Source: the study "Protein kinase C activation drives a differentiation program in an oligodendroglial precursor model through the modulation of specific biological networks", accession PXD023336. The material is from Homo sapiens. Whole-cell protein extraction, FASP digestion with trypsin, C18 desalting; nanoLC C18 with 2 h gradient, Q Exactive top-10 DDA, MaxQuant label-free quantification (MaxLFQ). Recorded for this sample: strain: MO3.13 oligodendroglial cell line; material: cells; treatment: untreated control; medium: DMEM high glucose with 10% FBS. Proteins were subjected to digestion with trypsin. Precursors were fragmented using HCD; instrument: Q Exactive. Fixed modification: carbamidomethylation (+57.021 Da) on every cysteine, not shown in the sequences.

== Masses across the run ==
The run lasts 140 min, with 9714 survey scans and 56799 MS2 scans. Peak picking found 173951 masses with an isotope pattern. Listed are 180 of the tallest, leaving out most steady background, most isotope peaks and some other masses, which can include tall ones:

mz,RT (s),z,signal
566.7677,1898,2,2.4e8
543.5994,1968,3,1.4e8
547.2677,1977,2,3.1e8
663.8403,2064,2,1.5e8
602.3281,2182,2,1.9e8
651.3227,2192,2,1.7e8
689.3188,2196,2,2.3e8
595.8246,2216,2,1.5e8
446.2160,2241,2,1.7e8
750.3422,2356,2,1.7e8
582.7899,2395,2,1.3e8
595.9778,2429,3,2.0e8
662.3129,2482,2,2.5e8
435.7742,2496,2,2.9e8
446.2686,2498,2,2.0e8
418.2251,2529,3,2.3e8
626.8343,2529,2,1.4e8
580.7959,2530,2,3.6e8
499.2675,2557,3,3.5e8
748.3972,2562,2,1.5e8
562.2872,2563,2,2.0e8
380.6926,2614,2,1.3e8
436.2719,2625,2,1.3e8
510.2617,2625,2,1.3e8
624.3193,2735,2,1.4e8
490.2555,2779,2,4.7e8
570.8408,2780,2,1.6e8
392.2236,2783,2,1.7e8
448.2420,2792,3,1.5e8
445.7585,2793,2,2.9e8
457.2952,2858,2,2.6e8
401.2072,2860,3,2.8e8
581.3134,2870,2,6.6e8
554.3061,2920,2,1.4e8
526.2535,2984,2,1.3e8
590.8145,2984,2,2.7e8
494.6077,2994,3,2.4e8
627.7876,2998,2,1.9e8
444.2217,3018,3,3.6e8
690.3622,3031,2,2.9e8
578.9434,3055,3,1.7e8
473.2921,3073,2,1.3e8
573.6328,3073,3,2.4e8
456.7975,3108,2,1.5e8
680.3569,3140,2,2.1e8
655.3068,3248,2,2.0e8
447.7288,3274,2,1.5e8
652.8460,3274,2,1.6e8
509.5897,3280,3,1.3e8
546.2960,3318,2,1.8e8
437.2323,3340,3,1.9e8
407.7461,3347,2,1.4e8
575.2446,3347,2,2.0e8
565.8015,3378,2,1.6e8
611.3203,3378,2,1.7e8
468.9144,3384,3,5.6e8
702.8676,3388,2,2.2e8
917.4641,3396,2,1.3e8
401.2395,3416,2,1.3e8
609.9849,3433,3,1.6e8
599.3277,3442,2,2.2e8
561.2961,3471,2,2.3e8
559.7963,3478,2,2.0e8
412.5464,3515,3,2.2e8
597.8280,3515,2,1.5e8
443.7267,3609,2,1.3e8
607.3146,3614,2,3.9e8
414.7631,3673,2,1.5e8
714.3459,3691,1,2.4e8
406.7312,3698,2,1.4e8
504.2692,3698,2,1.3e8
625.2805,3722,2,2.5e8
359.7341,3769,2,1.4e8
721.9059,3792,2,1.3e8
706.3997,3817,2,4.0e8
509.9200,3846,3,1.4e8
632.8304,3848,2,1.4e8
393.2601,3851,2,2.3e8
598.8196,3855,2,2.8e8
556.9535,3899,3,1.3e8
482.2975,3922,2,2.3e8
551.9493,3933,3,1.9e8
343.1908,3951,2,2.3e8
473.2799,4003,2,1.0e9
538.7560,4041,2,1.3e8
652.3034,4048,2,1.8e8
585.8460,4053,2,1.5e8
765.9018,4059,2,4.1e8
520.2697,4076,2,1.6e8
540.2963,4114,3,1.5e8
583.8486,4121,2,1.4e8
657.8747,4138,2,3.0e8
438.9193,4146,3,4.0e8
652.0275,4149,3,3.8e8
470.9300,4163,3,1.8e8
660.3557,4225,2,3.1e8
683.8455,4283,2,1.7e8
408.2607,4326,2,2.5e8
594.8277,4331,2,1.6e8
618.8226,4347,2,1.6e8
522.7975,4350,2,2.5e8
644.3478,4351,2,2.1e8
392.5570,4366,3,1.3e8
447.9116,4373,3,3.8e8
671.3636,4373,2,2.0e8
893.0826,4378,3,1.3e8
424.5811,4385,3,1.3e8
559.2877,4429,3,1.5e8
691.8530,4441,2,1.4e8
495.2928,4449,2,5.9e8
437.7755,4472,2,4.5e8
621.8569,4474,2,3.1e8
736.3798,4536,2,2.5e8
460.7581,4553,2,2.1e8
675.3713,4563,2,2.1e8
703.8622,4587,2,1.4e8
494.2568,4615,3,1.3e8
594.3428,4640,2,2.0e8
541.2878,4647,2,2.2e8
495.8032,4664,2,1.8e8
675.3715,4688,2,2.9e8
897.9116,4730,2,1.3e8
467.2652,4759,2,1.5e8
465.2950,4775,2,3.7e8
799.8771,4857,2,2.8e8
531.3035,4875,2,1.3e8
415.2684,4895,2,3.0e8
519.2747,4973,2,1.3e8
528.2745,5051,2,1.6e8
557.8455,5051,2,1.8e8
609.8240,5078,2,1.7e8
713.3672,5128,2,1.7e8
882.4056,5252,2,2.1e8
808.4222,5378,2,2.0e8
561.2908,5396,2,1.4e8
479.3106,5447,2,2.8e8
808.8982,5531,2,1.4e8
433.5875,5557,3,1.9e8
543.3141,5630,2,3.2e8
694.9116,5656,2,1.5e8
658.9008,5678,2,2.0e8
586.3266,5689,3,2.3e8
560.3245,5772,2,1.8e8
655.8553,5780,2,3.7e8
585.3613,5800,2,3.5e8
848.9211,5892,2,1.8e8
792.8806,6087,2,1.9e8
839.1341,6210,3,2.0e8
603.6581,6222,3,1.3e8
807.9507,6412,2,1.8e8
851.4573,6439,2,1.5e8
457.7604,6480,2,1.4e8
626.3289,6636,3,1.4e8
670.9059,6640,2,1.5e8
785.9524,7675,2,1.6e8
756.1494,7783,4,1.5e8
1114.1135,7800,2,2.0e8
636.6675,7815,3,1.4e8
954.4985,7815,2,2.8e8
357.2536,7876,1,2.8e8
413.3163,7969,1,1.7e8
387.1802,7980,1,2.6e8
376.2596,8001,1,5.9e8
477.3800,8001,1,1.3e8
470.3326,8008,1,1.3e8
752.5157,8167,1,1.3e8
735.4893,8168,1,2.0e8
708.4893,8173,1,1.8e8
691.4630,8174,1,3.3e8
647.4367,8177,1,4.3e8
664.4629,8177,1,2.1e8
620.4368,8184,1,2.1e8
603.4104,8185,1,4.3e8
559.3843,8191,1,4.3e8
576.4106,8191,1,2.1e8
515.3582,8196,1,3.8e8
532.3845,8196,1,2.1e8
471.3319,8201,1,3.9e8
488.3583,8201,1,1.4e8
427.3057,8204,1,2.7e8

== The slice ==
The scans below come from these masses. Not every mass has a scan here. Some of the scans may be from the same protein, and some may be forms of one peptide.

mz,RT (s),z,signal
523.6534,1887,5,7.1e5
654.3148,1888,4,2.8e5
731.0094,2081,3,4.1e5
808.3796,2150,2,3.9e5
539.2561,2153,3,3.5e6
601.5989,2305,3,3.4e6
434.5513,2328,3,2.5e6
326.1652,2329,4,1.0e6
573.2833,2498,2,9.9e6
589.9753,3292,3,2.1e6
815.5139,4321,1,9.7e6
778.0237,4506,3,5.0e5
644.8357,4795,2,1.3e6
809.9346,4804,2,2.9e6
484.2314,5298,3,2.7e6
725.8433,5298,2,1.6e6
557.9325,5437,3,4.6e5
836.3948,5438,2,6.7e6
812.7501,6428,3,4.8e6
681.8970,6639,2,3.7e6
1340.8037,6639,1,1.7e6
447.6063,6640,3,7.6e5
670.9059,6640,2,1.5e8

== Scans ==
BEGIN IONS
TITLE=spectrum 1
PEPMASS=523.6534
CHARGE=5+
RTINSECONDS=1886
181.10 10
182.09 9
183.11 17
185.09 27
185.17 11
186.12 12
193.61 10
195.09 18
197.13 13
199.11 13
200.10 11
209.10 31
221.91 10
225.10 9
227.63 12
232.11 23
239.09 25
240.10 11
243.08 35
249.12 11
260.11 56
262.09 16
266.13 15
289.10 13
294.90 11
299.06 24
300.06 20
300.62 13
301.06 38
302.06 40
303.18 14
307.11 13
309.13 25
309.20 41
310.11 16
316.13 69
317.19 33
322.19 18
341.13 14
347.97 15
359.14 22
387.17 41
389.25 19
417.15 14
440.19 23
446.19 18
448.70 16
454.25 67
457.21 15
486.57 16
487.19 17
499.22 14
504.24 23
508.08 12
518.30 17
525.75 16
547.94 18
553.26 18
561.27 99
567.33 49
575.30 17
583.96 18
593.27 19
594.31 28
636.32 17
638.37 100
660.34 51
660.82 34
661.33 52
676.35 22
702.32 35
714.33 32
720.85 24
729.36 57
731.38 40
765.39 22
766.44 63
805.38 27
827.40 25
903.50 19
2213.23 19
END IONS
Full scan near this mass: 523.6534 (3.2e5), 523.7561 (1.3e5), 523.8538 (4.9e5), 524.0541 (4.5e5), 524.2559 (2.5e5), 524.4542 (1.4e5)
Sequence: VCPTCQQVLAHGDASSHQALHAAR
Probability correct: 0.90
Peaks accounted for:
y3: 317.19
y4: 454.25
y4++: 227.63
y5: 567.33
y6: 638.37
y7: 766.44
y8: 903.50
y13++: 660.82
y14++: 729.36
y14+++: 486.57
y16+++: 547.94
b2: 260.11
y14-NH3++: 720.85
b4-H2O: 440.19
a2: 232.11
int(AHG): 266.13
int(HGD): 310.11
int(LAH): 322.19
int(CPT-H2O): 341.13
int(CPT): 359.14
int(CQQ): 417.15

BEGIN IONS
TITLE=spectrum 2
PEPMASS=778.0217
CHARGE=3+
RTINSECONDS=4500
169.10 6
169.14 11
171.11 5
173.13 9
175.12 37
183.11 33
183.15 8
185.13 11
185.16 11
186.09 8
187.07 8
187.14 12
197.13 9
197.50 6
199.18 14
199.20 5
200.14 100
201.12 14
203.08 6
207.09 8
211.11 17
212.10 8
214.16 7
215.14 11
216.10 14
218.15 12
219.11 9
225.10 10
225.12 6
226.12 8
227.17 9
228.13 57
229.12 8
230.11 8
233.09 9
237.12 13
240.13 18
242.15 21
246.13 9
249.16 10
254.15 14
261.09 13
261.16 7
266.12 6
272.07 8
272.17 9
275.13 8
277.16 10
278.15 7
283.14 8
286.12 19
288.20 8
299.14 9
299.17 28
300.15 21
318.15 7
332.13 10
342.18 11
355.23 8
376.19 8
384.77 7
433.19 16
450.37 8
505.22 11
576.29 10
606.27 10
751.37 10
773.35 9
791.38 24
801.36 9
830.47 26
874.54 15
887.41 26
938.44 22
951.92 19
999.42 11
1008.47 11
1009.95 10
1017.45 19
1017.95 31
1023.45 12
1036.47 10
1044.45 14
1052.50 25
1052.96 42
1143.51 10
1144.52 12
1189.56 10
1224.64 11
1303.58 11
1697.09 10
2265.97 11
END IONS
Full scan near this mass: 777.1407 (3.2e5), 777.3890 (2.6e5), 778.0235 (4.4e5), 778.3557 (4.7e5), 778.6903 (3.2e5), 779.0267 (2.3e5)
Sequence: no reliable match

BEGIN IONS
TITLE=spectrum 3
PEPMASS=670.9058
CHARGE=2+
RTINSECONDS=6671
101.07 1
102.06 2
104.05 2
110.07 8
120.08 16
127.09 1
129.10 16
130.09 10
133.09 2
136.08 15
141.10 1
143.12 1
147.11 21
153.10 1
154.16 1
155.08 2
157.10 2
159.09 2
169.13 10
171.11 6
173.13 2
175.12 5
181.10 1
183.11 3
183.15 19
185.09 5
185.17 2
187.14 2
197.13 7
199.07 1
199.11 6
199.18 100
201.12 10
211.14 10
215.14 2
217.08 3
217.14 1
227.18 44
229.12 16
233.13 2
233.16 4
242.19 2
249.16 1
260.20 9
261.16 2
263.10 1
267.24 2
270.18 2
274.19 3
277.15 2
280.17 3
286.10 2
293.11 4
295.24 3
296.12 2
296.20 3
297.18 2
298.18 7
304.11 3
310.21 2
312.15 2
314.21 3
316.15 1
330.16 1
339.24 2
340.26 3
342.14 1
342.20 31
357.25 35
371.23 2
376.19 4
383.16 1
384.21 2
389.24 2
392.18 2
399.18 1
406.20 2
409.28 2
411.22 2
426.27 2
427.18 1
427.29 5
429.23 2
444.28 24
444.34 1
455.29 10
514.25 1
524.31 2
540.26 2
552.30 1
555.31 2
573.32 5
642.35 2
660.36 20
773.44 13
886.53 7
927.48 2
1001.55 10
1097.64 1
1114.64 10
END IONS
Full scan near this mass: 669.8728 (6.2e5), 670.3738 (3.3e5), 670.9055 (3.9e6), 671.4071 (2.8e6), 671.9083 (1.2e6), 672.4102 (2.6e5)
Sequence: IILDLISESPIK
Probability correct: 0.99
Peaks accounted for:
y1: 147.11
y2: 260.20
y3: 357.25
y4: 444.28
y5: 573.32
y6: 660.36
y7: 773.44
y8: 886.53
y9: 1001.55
y10: 1114.64
b2: 227.18
b3: 340.26
b4: 455.29
y1-H2O: 129.10
y1-NH3: 130.09
y2-H2O: 242.19
y3-H2O: 339.24
y4-H2O: 426.27
y5-H2O: 555.31
y6-H2O: 642.35
a2: 199.18
a4: 427.29
int(SP-CO): 157.10
int(IS-CO): 173.13
int(IS-H2O): 183.11
int(PI-CO): 183.15
int(SP): 185.09
int(SE-H2O): 199.07
int(IS): 201.12
int(PI): 211.14
int(SE): 217.08
int(LD): 229.12
int(SES-H2O): 286.10
int(LIS-H2O): 296.20
int(SES): 304.11
int(LIS): 314.21
int(ISE): 330.16
int(ILD): 342.20
int(DLIS): 429.23
E immonium: 102.06
Likely interfering peptide: TPVLFDIYEIK (2+, m/z 669.37): b2 199.11, b3 298.18, y3 389.24, y4 552.30, y7 927.48

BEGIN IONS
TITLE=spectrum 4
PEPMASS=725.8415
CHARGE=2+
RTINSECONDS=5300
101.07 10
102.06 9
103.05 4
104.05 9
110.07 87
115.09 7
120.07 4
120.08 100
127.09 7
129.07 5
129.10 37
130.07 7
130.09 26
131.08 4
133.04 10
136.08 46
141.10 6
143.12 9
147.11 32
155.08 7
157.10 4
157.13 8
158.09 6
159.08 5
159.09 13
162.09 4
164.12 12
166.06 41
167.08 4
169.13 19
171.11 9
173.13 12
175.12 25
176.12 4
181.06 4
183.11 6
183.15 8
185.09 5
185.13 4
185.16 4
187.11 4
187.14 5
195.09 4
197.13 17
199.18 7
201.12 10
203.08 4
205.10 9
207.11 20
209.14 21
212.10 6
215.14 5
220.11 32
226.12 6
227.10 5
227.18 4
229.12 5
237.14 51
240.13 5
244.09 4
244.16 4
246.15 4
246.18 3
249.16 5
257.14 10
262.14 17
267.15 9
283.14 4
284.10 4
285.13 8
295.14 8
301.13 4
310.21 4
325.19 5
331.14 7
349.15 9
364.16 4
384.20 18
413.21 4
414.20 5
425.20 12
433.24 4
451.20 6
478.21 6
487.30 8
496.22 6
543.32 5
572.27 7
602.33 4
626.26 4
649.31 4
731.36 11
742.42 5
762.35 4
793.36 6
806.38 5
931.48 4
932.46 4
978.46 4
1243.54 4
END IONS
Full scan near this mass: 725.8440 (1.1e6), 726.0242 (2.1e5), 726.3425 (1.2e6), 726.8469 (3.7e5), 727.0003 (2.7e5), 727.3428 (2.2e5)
Sequence: VHFFNSFFYDK
Probability correct: 0.99
Peaks accounted for:
y1: 147.11
y2: 262.14
y3: 425.20
y4: 572.27
y6: 806.38
b2: 237.14
b3: 384.20
y1-H2O: 129.10
y1-NH3: 130.09
a2: 209.14
int(FNS-H2O): 331.14
int(FNS): 349.15
int(FFNS): 496.22
H immonium: 110.07
F immonium: 120.08
Y immonium: 136.08
Likely interfering peptide: WNTDNTLGTEITVEDQLAR (3+, m/z 726.02): y1 175.12, y2 246.15, b2 301.13, y4 487.30, y5 602.33, y6 731.36, y8 931.48

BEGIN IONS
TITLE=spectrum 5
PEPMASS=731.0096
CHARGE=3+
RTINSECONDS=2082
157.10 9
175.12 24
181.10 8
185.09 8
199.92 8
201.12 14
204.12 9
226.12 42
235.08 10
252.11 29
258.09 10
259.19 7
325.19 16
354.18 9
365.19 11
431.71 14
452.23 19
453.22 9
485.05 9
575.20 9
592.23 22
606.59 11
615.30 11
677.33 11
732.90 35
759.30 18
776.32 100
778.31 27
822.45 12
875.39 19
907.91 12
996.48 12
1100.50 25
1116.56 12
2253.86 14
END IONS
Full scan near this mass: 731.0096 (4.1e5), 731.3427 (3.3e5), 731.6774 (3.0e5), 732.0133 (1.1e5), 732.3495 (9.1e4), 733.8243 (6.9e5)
Sequence: NHLSPQQGGATPQVPSPCCR
Probability correct: 0.99
Peaks accounted for:
y1: 175.12
y4: 592.23
y6: 776.32
y7: 875.39
y9: 1100.50
b2: 252.11
b3: 365.19
b4: 452.23
b6: 677.33
b8++: 431.71
y4-NH3: 575.20
y6-NH3: 759.30
b2-NH3: 235.08
int(SP-CO): 157.10
int(SP): 185.09
int(LS): 201.12
int(PQ): 226.12
int(PC): 258.09
int(PQV): 325.19

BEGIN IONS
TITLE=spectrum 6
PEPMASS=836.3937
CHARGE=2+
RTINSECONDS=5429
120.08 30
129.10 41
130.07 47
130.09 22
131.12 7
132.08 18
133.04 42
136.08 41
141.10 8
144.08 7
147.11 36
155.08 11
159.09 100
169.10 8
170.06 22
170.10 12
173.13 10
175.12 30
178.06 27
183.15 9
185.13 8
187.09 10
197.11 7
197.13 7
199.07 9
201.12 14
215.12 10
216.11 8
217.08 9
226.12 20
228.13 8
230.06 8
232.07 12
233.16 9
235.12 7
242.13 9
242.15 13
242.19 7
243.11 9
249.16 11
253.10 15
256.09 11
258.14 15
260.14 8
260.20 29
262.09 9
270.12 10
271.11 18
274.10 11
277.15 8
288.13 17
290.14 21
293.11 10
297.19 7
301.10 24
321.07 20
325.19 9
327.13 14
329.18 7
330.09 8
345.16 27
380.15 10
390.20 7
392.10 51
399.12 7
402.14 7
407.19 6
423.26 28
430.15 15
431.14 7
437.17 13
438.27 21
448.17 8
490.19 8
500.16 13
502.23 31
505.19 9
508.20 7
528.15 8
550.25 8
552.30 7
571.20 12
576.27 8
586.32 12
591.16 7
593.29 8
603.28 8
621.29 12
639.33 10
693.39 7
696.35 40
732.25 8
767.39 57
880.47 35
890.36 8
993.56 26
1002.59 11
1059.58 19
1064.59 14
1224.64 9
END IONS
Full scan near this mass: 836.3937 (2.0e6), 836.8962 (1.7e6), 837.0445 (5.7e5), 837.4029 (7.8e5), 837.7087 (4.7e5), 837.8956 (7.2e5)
Sequence: WTCCALLAGSEYLK
Probability correct: 0.99
Peaks accounted for:
y1: 147.11
y2: 260.20
y3: 423.26
y4: 552.30
y5: 639.33
y6: 696.35
y7: 767.39
y8: 880.47
y9: 993.56
y10: 1064.59
y11: 1224.64
b2: 288.13
b3: 448.17
y1-H2O: 129.10
y1-NH3: 130.09
y2-H2O: 242.19
b2-H2O: 270.12
b3-H2O: 430.15
a2: 260.14
int(LAG): 242.15
int(GSE-H2O): 256.09
int(GSE): 274.10
int(LAGS): 329.18
int(CAL): 345.16
int(SEY): 380.15
int(CCA): 392.10
int(GSEY): 437.17
int(CCAL): 505.19
C(cam) immonium: 133.04
Y immonium: 136.08
W immonium: 159.09

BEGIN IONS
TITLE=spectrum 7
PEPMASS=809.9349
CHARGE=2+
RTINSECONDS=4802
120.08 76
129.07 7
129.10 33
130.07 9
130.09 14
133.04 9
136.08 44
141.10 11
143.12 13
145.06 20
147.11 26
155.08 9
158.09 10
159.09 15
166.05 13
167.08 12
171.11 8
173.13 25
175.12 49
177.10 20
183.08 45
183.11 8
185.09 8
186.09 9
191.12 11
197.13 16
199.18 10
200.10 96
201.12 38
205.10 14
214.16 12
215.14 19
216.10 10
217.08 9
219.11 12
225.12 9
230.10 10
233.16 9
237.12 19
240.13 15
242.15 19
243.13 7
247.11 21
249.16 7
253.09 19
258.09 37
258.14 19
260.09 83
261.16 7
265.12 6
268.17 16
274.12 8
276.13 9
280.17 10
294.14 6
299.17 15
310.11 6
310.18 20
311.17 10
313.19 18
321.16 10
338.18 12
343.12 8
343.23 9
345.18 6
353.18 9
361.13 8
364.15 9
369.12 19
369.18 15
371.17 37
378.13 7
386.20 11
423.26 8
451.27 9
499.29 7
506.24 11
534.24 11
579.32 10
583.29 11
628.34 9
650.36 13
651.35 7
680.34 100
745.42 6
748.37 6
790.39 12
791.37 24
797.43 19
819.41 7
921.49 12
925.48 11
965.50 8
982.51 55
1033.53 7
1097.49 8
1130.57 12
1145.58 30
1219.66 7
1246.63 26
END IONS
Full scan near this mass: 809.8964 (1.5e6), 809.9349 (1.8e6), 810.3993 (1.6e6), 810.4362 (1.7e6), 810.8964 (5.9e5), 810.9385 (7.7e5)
Sequence: AQLSGLQLQPCLYK
Probability correct: 0.99
Peaks accounted for:
y1: 147.11
y2: 310.18
y3: 423.26
y4: 583.29
y5: 680.34
y7: 921.49
y10: 1219.66
b2: 200.10
b3: 313.19
y1-H2O: 129.10
y1-NH3: 130.09
y6-NH3: 791.37
b2-NH3: 183.08
int(LSG-H2O): 240.13
int(LSG): 258.14
int(GLQ): 299.17
int(PCL): 371.17
int(QLSG): 386.20
int(PCLY): 534.24
C(cam) immonium: 133.04
Y immonium: 136.08
Likely interfering peptide: SGDITYGQFAQLYR (2+, m/z 809.90): b2 145.06, y1 175.12, b3 260.09, y2 338.18, y3 451.27, y4 579.32, y5 650.36, y6 797.43, y7 925.48, y8 982.51, y9 1145.58, y10 1246.63

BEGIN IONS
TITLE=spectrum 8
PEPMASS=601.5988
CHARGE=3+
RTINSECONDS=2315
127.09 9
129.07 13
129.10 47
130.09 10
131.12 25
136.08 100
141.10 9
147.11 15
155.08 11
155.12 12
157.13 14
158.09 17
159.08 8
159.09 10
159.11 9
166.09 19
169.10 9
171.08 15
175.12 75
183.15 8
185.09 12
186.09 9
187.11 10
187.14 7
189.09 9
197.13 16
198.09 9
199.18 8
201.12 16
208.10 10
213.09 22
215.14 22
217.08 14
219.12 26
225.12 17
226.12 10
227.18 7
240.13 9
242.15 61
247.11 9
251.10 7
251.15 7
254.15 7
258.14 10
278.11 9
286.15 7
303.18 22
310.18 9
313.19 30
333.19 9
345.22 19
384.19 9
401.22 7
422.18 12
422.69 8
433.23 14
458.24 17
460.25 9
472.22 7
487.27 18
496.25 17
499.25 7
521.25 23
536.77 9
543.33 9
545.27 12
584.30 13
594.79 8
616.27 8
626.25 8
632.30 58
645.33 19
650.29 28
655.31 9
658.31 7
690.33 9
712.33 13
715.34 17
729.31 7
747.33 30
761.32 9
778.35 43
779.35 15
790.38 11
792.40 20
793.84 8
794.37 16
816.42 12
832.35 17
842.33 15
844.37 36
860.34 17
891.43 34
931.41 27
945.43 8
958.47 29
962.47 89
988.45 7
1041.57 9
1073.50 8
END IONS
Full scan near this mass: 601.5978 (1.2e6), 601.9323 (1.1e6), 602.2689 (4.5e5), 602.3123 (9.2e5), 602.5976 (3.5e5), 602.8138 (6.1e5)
Sequence: unidentified

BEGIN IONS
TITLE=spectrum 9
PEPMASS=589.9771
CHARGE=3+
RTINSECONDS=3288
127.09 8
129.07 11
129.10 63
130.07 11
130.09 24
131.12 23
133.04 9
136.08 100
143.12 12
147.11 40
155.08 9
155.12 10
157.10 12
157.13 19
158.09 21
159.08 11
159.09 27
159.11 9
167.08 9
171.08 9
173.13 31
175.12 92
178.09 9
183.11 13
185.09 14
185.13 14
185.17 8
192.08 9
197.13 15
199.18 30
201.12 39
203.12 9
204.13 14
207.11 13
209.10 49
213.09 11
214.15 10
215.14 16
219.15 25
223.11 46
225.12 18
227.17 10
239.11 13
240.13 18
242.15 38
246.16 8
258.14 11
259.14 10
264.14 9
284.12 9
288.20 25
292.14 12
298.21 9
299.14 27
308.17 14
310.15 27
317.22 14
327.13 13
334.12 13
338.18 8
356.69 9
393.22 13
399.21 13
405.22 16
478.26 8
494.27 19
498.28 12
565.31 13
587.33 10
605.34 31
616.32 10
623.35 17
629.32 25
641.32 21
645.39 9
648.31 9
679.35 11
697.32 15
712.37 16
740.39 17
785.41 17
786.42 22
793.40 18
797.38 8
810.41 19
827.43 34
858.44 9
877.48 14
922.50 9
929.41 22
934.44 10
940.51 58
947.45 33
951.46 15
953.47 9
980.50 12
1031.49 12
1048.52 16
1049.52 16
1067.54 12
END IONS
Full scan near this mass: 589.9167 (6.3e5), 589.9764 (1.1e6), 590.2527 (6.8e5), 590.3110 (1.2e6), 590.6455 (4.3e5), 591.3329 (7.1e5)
Sequence: AHTLLSPPSANNATFAR
Probability correct: 0.99
Peaks accounted for:
y1: 175.12
y2: 246.16
y3: 393.22
y4: 494.27
y5: 565.31
y6: 679.35
y7: 793.40
y9: 951.46
y10: 1048.52
b2: 209.10
b3: 310.15
b6: 623.35
y1-NH3: 158.09
y9-NH3: 934.44
y10-NH3: 1031.49
b3-H2O: 292.14
b4-H2O: 405.22
b6-H2O: 605.34
b13-NH3++: 629.32
y10 13C: 1049.52

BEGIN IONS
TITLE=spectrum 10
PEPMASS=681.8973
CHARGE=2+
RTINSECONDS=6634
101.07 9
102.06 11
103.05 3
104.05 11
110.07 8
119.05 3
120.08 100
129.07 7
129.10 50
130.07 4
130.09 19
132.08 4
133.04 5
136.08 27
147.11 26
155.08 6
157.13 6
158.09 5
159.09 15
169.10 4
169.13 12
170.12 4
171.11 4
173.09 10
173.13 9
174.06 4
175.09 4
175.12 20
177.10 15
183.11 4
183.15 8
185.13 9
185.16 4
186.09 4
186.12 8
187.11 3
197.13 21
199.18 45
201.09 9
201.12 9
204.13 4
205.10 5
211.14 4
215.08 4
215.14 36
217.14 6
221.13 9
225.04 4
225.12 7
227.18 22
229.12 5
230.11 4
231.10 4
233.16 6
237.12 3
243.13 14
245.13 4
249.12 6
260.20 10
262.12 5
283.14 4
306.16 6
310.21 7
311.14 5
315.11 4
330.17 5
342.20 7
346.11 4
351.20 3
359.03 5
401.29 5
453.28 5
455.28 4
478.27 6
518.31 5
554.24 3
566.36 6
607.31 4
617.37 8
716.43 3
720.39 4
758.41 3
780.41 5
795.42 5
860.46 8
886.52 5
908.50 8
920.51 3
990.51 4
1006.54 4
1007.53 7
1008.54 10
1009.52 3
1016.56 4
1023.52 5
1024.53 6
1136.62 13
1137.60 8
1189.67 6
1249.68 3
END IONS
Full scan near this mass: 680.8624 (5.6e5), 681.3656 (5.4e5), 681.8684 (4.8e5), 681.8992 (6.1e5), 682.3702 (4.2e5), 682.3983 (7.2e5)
Relative to scan 3, the neutral mass is about 21.98 Da heavier. Shared peaks include scan 3's b2, b4, y1 and y2. Moved by the same mass: that scan's y7 to 795.42, y8 to 908.50, y9 to 1023.52, y10 to 1136.62.
Sequence: IILDLISESPIK plus a sodium ion in place of a proton (+21.982 Da), site not determined
Probability correct: 0.90
Peaks accounted for:
y1: 147.11
y2: 260.20
y7: 795.42
y8: 908.50
y9: 1023.52
y10: 1136.62
y11: 1249.68
b2: 227.18
b4: 455.28
b9: 1006.54
y1-H2O: 129.10
y1-NH3: 130.09
a2: 199.18
y9 13C: 1024.53

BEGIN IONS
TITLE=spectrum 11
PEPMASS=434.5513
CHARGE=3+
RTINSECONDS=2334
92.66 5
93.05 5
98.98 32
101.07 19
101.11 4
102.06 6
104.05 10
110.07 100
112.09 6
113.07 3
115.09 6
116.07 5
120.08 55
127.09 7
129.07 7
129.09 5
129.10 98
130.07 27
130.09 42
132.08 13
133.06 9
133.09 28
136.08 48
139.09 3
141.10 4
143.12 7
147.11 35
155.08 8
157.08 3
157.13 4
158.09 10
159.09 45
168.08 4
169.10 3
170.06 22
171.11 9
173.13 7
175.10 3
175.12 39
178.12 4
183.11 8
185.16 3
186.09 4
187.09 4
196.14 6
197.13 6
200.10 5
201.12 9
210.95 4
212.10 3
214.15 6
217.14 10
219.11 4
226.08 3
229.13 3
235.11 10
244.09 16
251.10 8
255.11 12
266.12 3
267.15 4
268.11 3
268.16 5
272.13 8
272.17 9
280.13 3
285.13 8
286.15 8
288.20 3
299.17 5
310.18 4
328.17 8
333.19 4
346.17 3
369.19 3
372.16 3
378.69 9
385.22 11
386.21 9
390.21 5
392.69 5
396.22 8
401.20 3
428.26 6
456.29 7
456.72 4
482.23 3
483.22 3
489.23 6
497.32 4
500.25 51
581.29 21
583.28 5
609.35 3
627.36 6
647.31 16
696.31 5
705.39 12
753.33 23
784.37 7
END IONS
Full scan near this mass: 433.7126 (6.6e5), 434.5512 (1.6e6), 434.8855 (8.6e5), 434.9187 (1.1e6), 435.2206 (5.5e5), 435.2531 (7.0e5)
Sequence: DRLDFHQGWK
Probability correct: 0.99
Peaks accounted for:
y1: 147.11
y2: 333.19
y3: 390.21
y5++: 328.17
b2: 272.13
b3: 385.22
b4: 500.25
b5: 647.31
b6: 784.37
b6++: 392.69
b7++: 456.72
y1-H2O: 129.10
y1-NH3: 130.09
b2-NH3: 255.11
b4-H2O: 482.23
b4-NH3: 483.22
Q immonium: 101.07
K immonium: 101.11
H immonium: 110.07
R-NH3 immonium: 112.09
F immonium: 120.08
W immonium: 159.09

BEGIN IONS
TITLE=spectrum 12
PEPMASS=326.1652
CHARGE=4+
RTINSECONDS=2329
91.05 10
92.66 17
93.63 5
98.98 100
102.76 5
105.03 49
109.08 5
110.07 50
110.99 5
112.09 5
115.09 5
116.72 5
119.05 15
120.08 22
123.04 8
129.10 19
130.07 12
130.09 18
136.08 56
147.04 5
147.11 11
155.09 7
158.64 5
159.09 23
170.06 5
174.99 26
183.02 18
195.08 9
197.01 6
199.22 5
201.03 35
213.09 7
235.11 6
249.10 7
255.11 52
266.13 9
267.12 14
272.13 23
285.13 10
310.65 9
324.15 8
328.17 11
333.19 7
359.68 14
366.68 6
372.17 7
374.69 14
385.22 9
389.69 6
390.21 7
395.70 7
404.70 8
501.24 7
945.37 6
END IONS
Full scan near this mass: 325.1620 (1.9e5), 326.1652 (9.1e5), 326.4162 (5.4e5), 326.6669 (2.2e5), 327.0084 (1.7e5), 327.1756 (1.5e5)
The same neutral mass as scan 11, in a different charge state and at about the same time. Recurring here: that scan's b2, b3, y1, y2, y3 and y5++.
Sequence: DRLDFHQGWK
Probability correct: 0.99
Peaks accounted for:
y1: 147.11
y2: 333.19
y3: 390.21
y5++: 328.17
b2: 272.13
b3: 385.22
y1-H2O: 129.10
y1-NH3: 130.09
y4-NH3: 501.24
b2-NH3: 255.11
int(QGW): 372.17
H immonium: 110.07
R-NH3 immonium: 112.09
F immonium: 120.08
W immonium: 159.09

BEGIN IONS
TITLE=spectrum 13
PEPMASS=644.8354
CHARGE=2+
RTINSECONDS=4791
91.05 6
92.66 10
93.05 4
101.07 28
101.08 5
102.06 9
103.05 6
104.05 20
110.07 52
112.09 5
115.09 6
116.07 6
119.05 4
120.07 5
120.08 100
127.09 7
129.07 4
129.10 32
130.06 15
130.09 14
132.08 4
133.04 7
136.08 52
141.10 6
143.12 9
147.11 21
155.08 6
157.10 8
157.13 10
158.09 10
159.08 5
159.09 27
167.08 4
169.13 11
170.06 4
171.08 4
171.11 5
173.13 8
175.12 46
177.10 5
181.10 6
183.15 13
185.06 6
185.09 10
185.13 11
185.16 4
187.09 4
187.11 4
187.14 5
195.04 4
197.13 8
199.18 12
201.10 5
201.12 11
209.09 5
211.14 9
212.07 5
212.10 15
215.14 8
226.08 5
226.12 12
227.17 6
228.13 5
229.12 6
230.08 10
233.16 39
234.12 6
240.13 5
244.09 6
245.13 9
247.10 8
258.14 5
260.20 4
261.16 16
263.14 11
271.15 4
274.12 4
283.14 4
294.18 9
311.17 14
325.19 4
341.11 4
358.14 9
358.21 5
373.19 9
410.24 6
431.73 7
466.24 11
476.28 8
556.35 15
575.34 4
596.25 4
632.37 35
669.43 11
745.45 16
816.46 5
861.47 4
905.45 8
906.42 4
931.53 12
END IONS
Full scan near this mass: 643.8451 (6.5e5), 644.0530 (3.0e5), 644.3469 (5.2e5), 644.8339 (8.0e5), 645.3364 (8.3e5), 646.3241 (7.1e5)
Sequence: DNQWLGVTLSR
Probability correct: 0.99
Peaks accounted for:
y1: 175.12
y4: 476.28
y6: 632.37
y7: 745.45
y8: 931.53
b2: 230.08
b3: 358.14
y1-NH3: 158.09
y2-NH3: 245.13
y3-NH3: 358.21
b2-H2O: 212.07
b3-NH3: 341.11
Q immonium: 101.07
R-NH3 immonium: 112.09
W immonium: 159.09

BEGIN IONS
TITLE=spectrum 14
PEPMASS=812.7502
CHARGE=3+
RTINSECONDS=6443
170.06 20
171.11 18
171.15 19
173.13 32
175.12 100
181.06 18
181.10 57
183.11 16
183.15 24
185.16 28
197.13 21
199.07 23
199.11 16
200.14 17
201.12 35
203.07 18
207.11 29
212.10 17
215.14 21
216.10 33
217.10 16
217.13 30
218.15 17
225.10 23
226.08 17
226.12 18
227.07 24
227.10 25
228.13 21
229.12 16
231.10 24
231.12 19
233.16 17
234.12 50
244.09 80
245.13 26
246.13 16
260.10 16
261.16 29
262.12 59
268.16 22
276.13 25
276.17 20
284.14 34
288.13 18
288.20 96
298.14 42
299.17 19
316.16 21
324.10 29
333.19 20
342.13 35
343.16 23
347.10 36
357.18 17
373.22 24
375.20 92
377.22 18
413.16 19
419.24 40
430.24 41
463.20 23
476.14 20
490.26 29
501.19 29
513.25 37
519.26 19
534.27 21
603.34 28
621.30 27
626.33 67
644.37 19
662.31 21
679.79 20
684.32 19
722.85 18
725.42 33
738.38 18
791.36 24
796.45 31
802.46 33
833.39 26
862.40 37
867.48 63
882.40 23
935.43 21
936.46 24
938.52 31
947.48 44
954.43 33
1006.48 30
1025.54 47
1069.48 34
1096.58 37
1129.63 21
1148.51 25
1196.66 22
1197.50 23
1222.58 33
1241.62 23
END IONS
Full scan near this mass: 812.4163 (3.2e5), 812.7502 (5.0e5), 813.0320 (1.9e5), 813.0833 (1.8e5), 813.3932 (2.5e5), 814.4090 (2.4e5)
Sequence: no confident match
Part of the spectrum fits: KNFESLSEAFSVASAAAVLSHNR (3+, m/z 812.42): y1 175.12, y4 513.25, y5 626.33, y7 796.45, y8 867.48, y9 938.52, b9 1006.48

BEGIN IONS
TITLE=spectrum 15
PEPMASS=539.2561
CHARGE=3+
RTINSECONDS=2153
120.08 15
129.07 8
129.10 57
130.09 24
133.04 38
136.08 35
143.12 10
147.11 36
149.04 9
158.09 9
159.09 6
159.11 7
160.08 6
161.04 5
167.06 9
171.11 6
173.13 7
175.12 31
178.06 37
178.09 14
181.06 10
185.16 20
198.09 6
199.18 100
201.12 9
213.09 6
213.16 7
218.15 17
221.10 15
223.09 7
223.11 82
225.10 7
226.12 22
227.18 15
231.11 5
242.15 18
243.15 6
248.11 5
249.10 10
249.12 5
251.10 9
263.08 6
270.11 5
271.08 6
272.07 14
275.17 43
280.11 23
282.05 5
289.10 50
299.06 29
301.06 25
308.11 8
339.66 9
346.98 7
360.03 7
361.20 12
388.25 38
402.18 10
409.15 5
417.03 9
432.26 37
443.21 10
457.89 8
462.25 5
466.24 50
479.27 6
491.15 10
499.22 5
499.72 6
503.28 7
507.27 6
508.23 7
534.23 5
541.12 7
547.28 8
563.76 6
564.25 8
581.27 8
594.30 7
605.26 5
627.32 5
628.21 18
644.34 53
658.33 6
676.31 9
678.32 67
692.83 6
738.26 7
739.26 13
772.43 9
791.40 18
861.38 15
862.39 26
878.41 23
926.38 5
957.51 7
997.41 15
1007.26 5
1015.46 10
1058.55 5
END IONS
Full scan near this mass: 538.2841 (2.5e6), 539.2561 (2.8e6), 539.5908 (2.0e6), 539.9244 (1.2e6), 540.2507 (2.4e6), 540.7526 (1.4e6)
Sequence: SYCFTANKPDGSIR
Probability correct: 0.99
Peaks accounted for:
y1: 175.12
y4: 432.26
y5: 547.28
y6: 644.34
y7: 772.43
y9: 957.51
y10: 1058.55
b2: 251.10
y1-NH3: 158.09
y6-NH3: 627.32
a2: 223.11
F immonium: 120.08
C(cam) immonium: 133.04
Y immonium: 136.08

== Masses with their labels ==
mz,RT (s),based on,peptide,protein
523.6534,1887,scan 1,VCPTCQQVLAHGDASSHQALHAAR,ZNF598
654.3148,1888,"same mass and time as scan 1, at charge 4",VCPTCQQVLAHGDASSHQALHAAR,ZNF598
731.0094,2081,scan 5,NHLSPQQGGATPQVPSPCCR,SENP3
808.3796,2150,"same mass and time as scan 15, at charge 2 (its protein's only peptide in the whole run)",SYCFTANKPDGSIR,ALG8 (rests on one peptide)
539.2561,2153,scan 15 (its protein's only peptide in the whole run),SYCFTANKPDGSIR,ALG8 (rests on one peptide)
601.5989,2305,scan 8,no label,-
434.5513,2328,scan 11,DRLDFHQGWK,SENP3
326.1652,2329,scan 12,DRLDFHQGWK,SENP3
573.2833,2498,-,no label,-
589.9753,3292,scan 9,AHTLLSPPSANNATFAR,POLD2
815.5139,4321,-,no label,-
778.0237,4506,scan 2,no label,-
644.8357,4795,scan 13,DNQWLGVTLSR,ITGA4
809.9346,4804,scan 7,AQLSGLQLQPCLYK,RRP8
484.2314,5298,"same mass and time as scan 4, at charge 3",VHFFNSFFYDK,SENP3
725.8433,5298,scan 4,VHFFNSFFYDK,SENP3
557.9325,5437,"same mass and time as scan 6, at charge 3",WTCCALLAGSEYLK,EIF3D
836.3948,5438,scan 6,WTCCALLAGSEYLK,EIF3D
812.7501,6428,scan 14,no label,-
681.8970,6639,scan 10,IILDLISESPIK with a sodium ion in place of a proton (+21.982 Da) (unlocalised),HNRNPK
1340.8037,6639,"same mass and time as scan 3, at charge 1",IILDLISESPIK,HNRNPK
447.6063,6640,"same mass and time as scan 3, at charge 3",IILDLISESPIK,HNRNPK
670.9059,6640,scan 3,IILDLISESPIK,HNRNPK

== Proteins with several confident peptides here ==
- Scans 4, 5, 11 and 12: 3 peptides of Sentrin-specific protease 3 (SENP3, Q9H4L4). These scans cover residues 166-185, 422-432 and 507-516 of its 574 residues.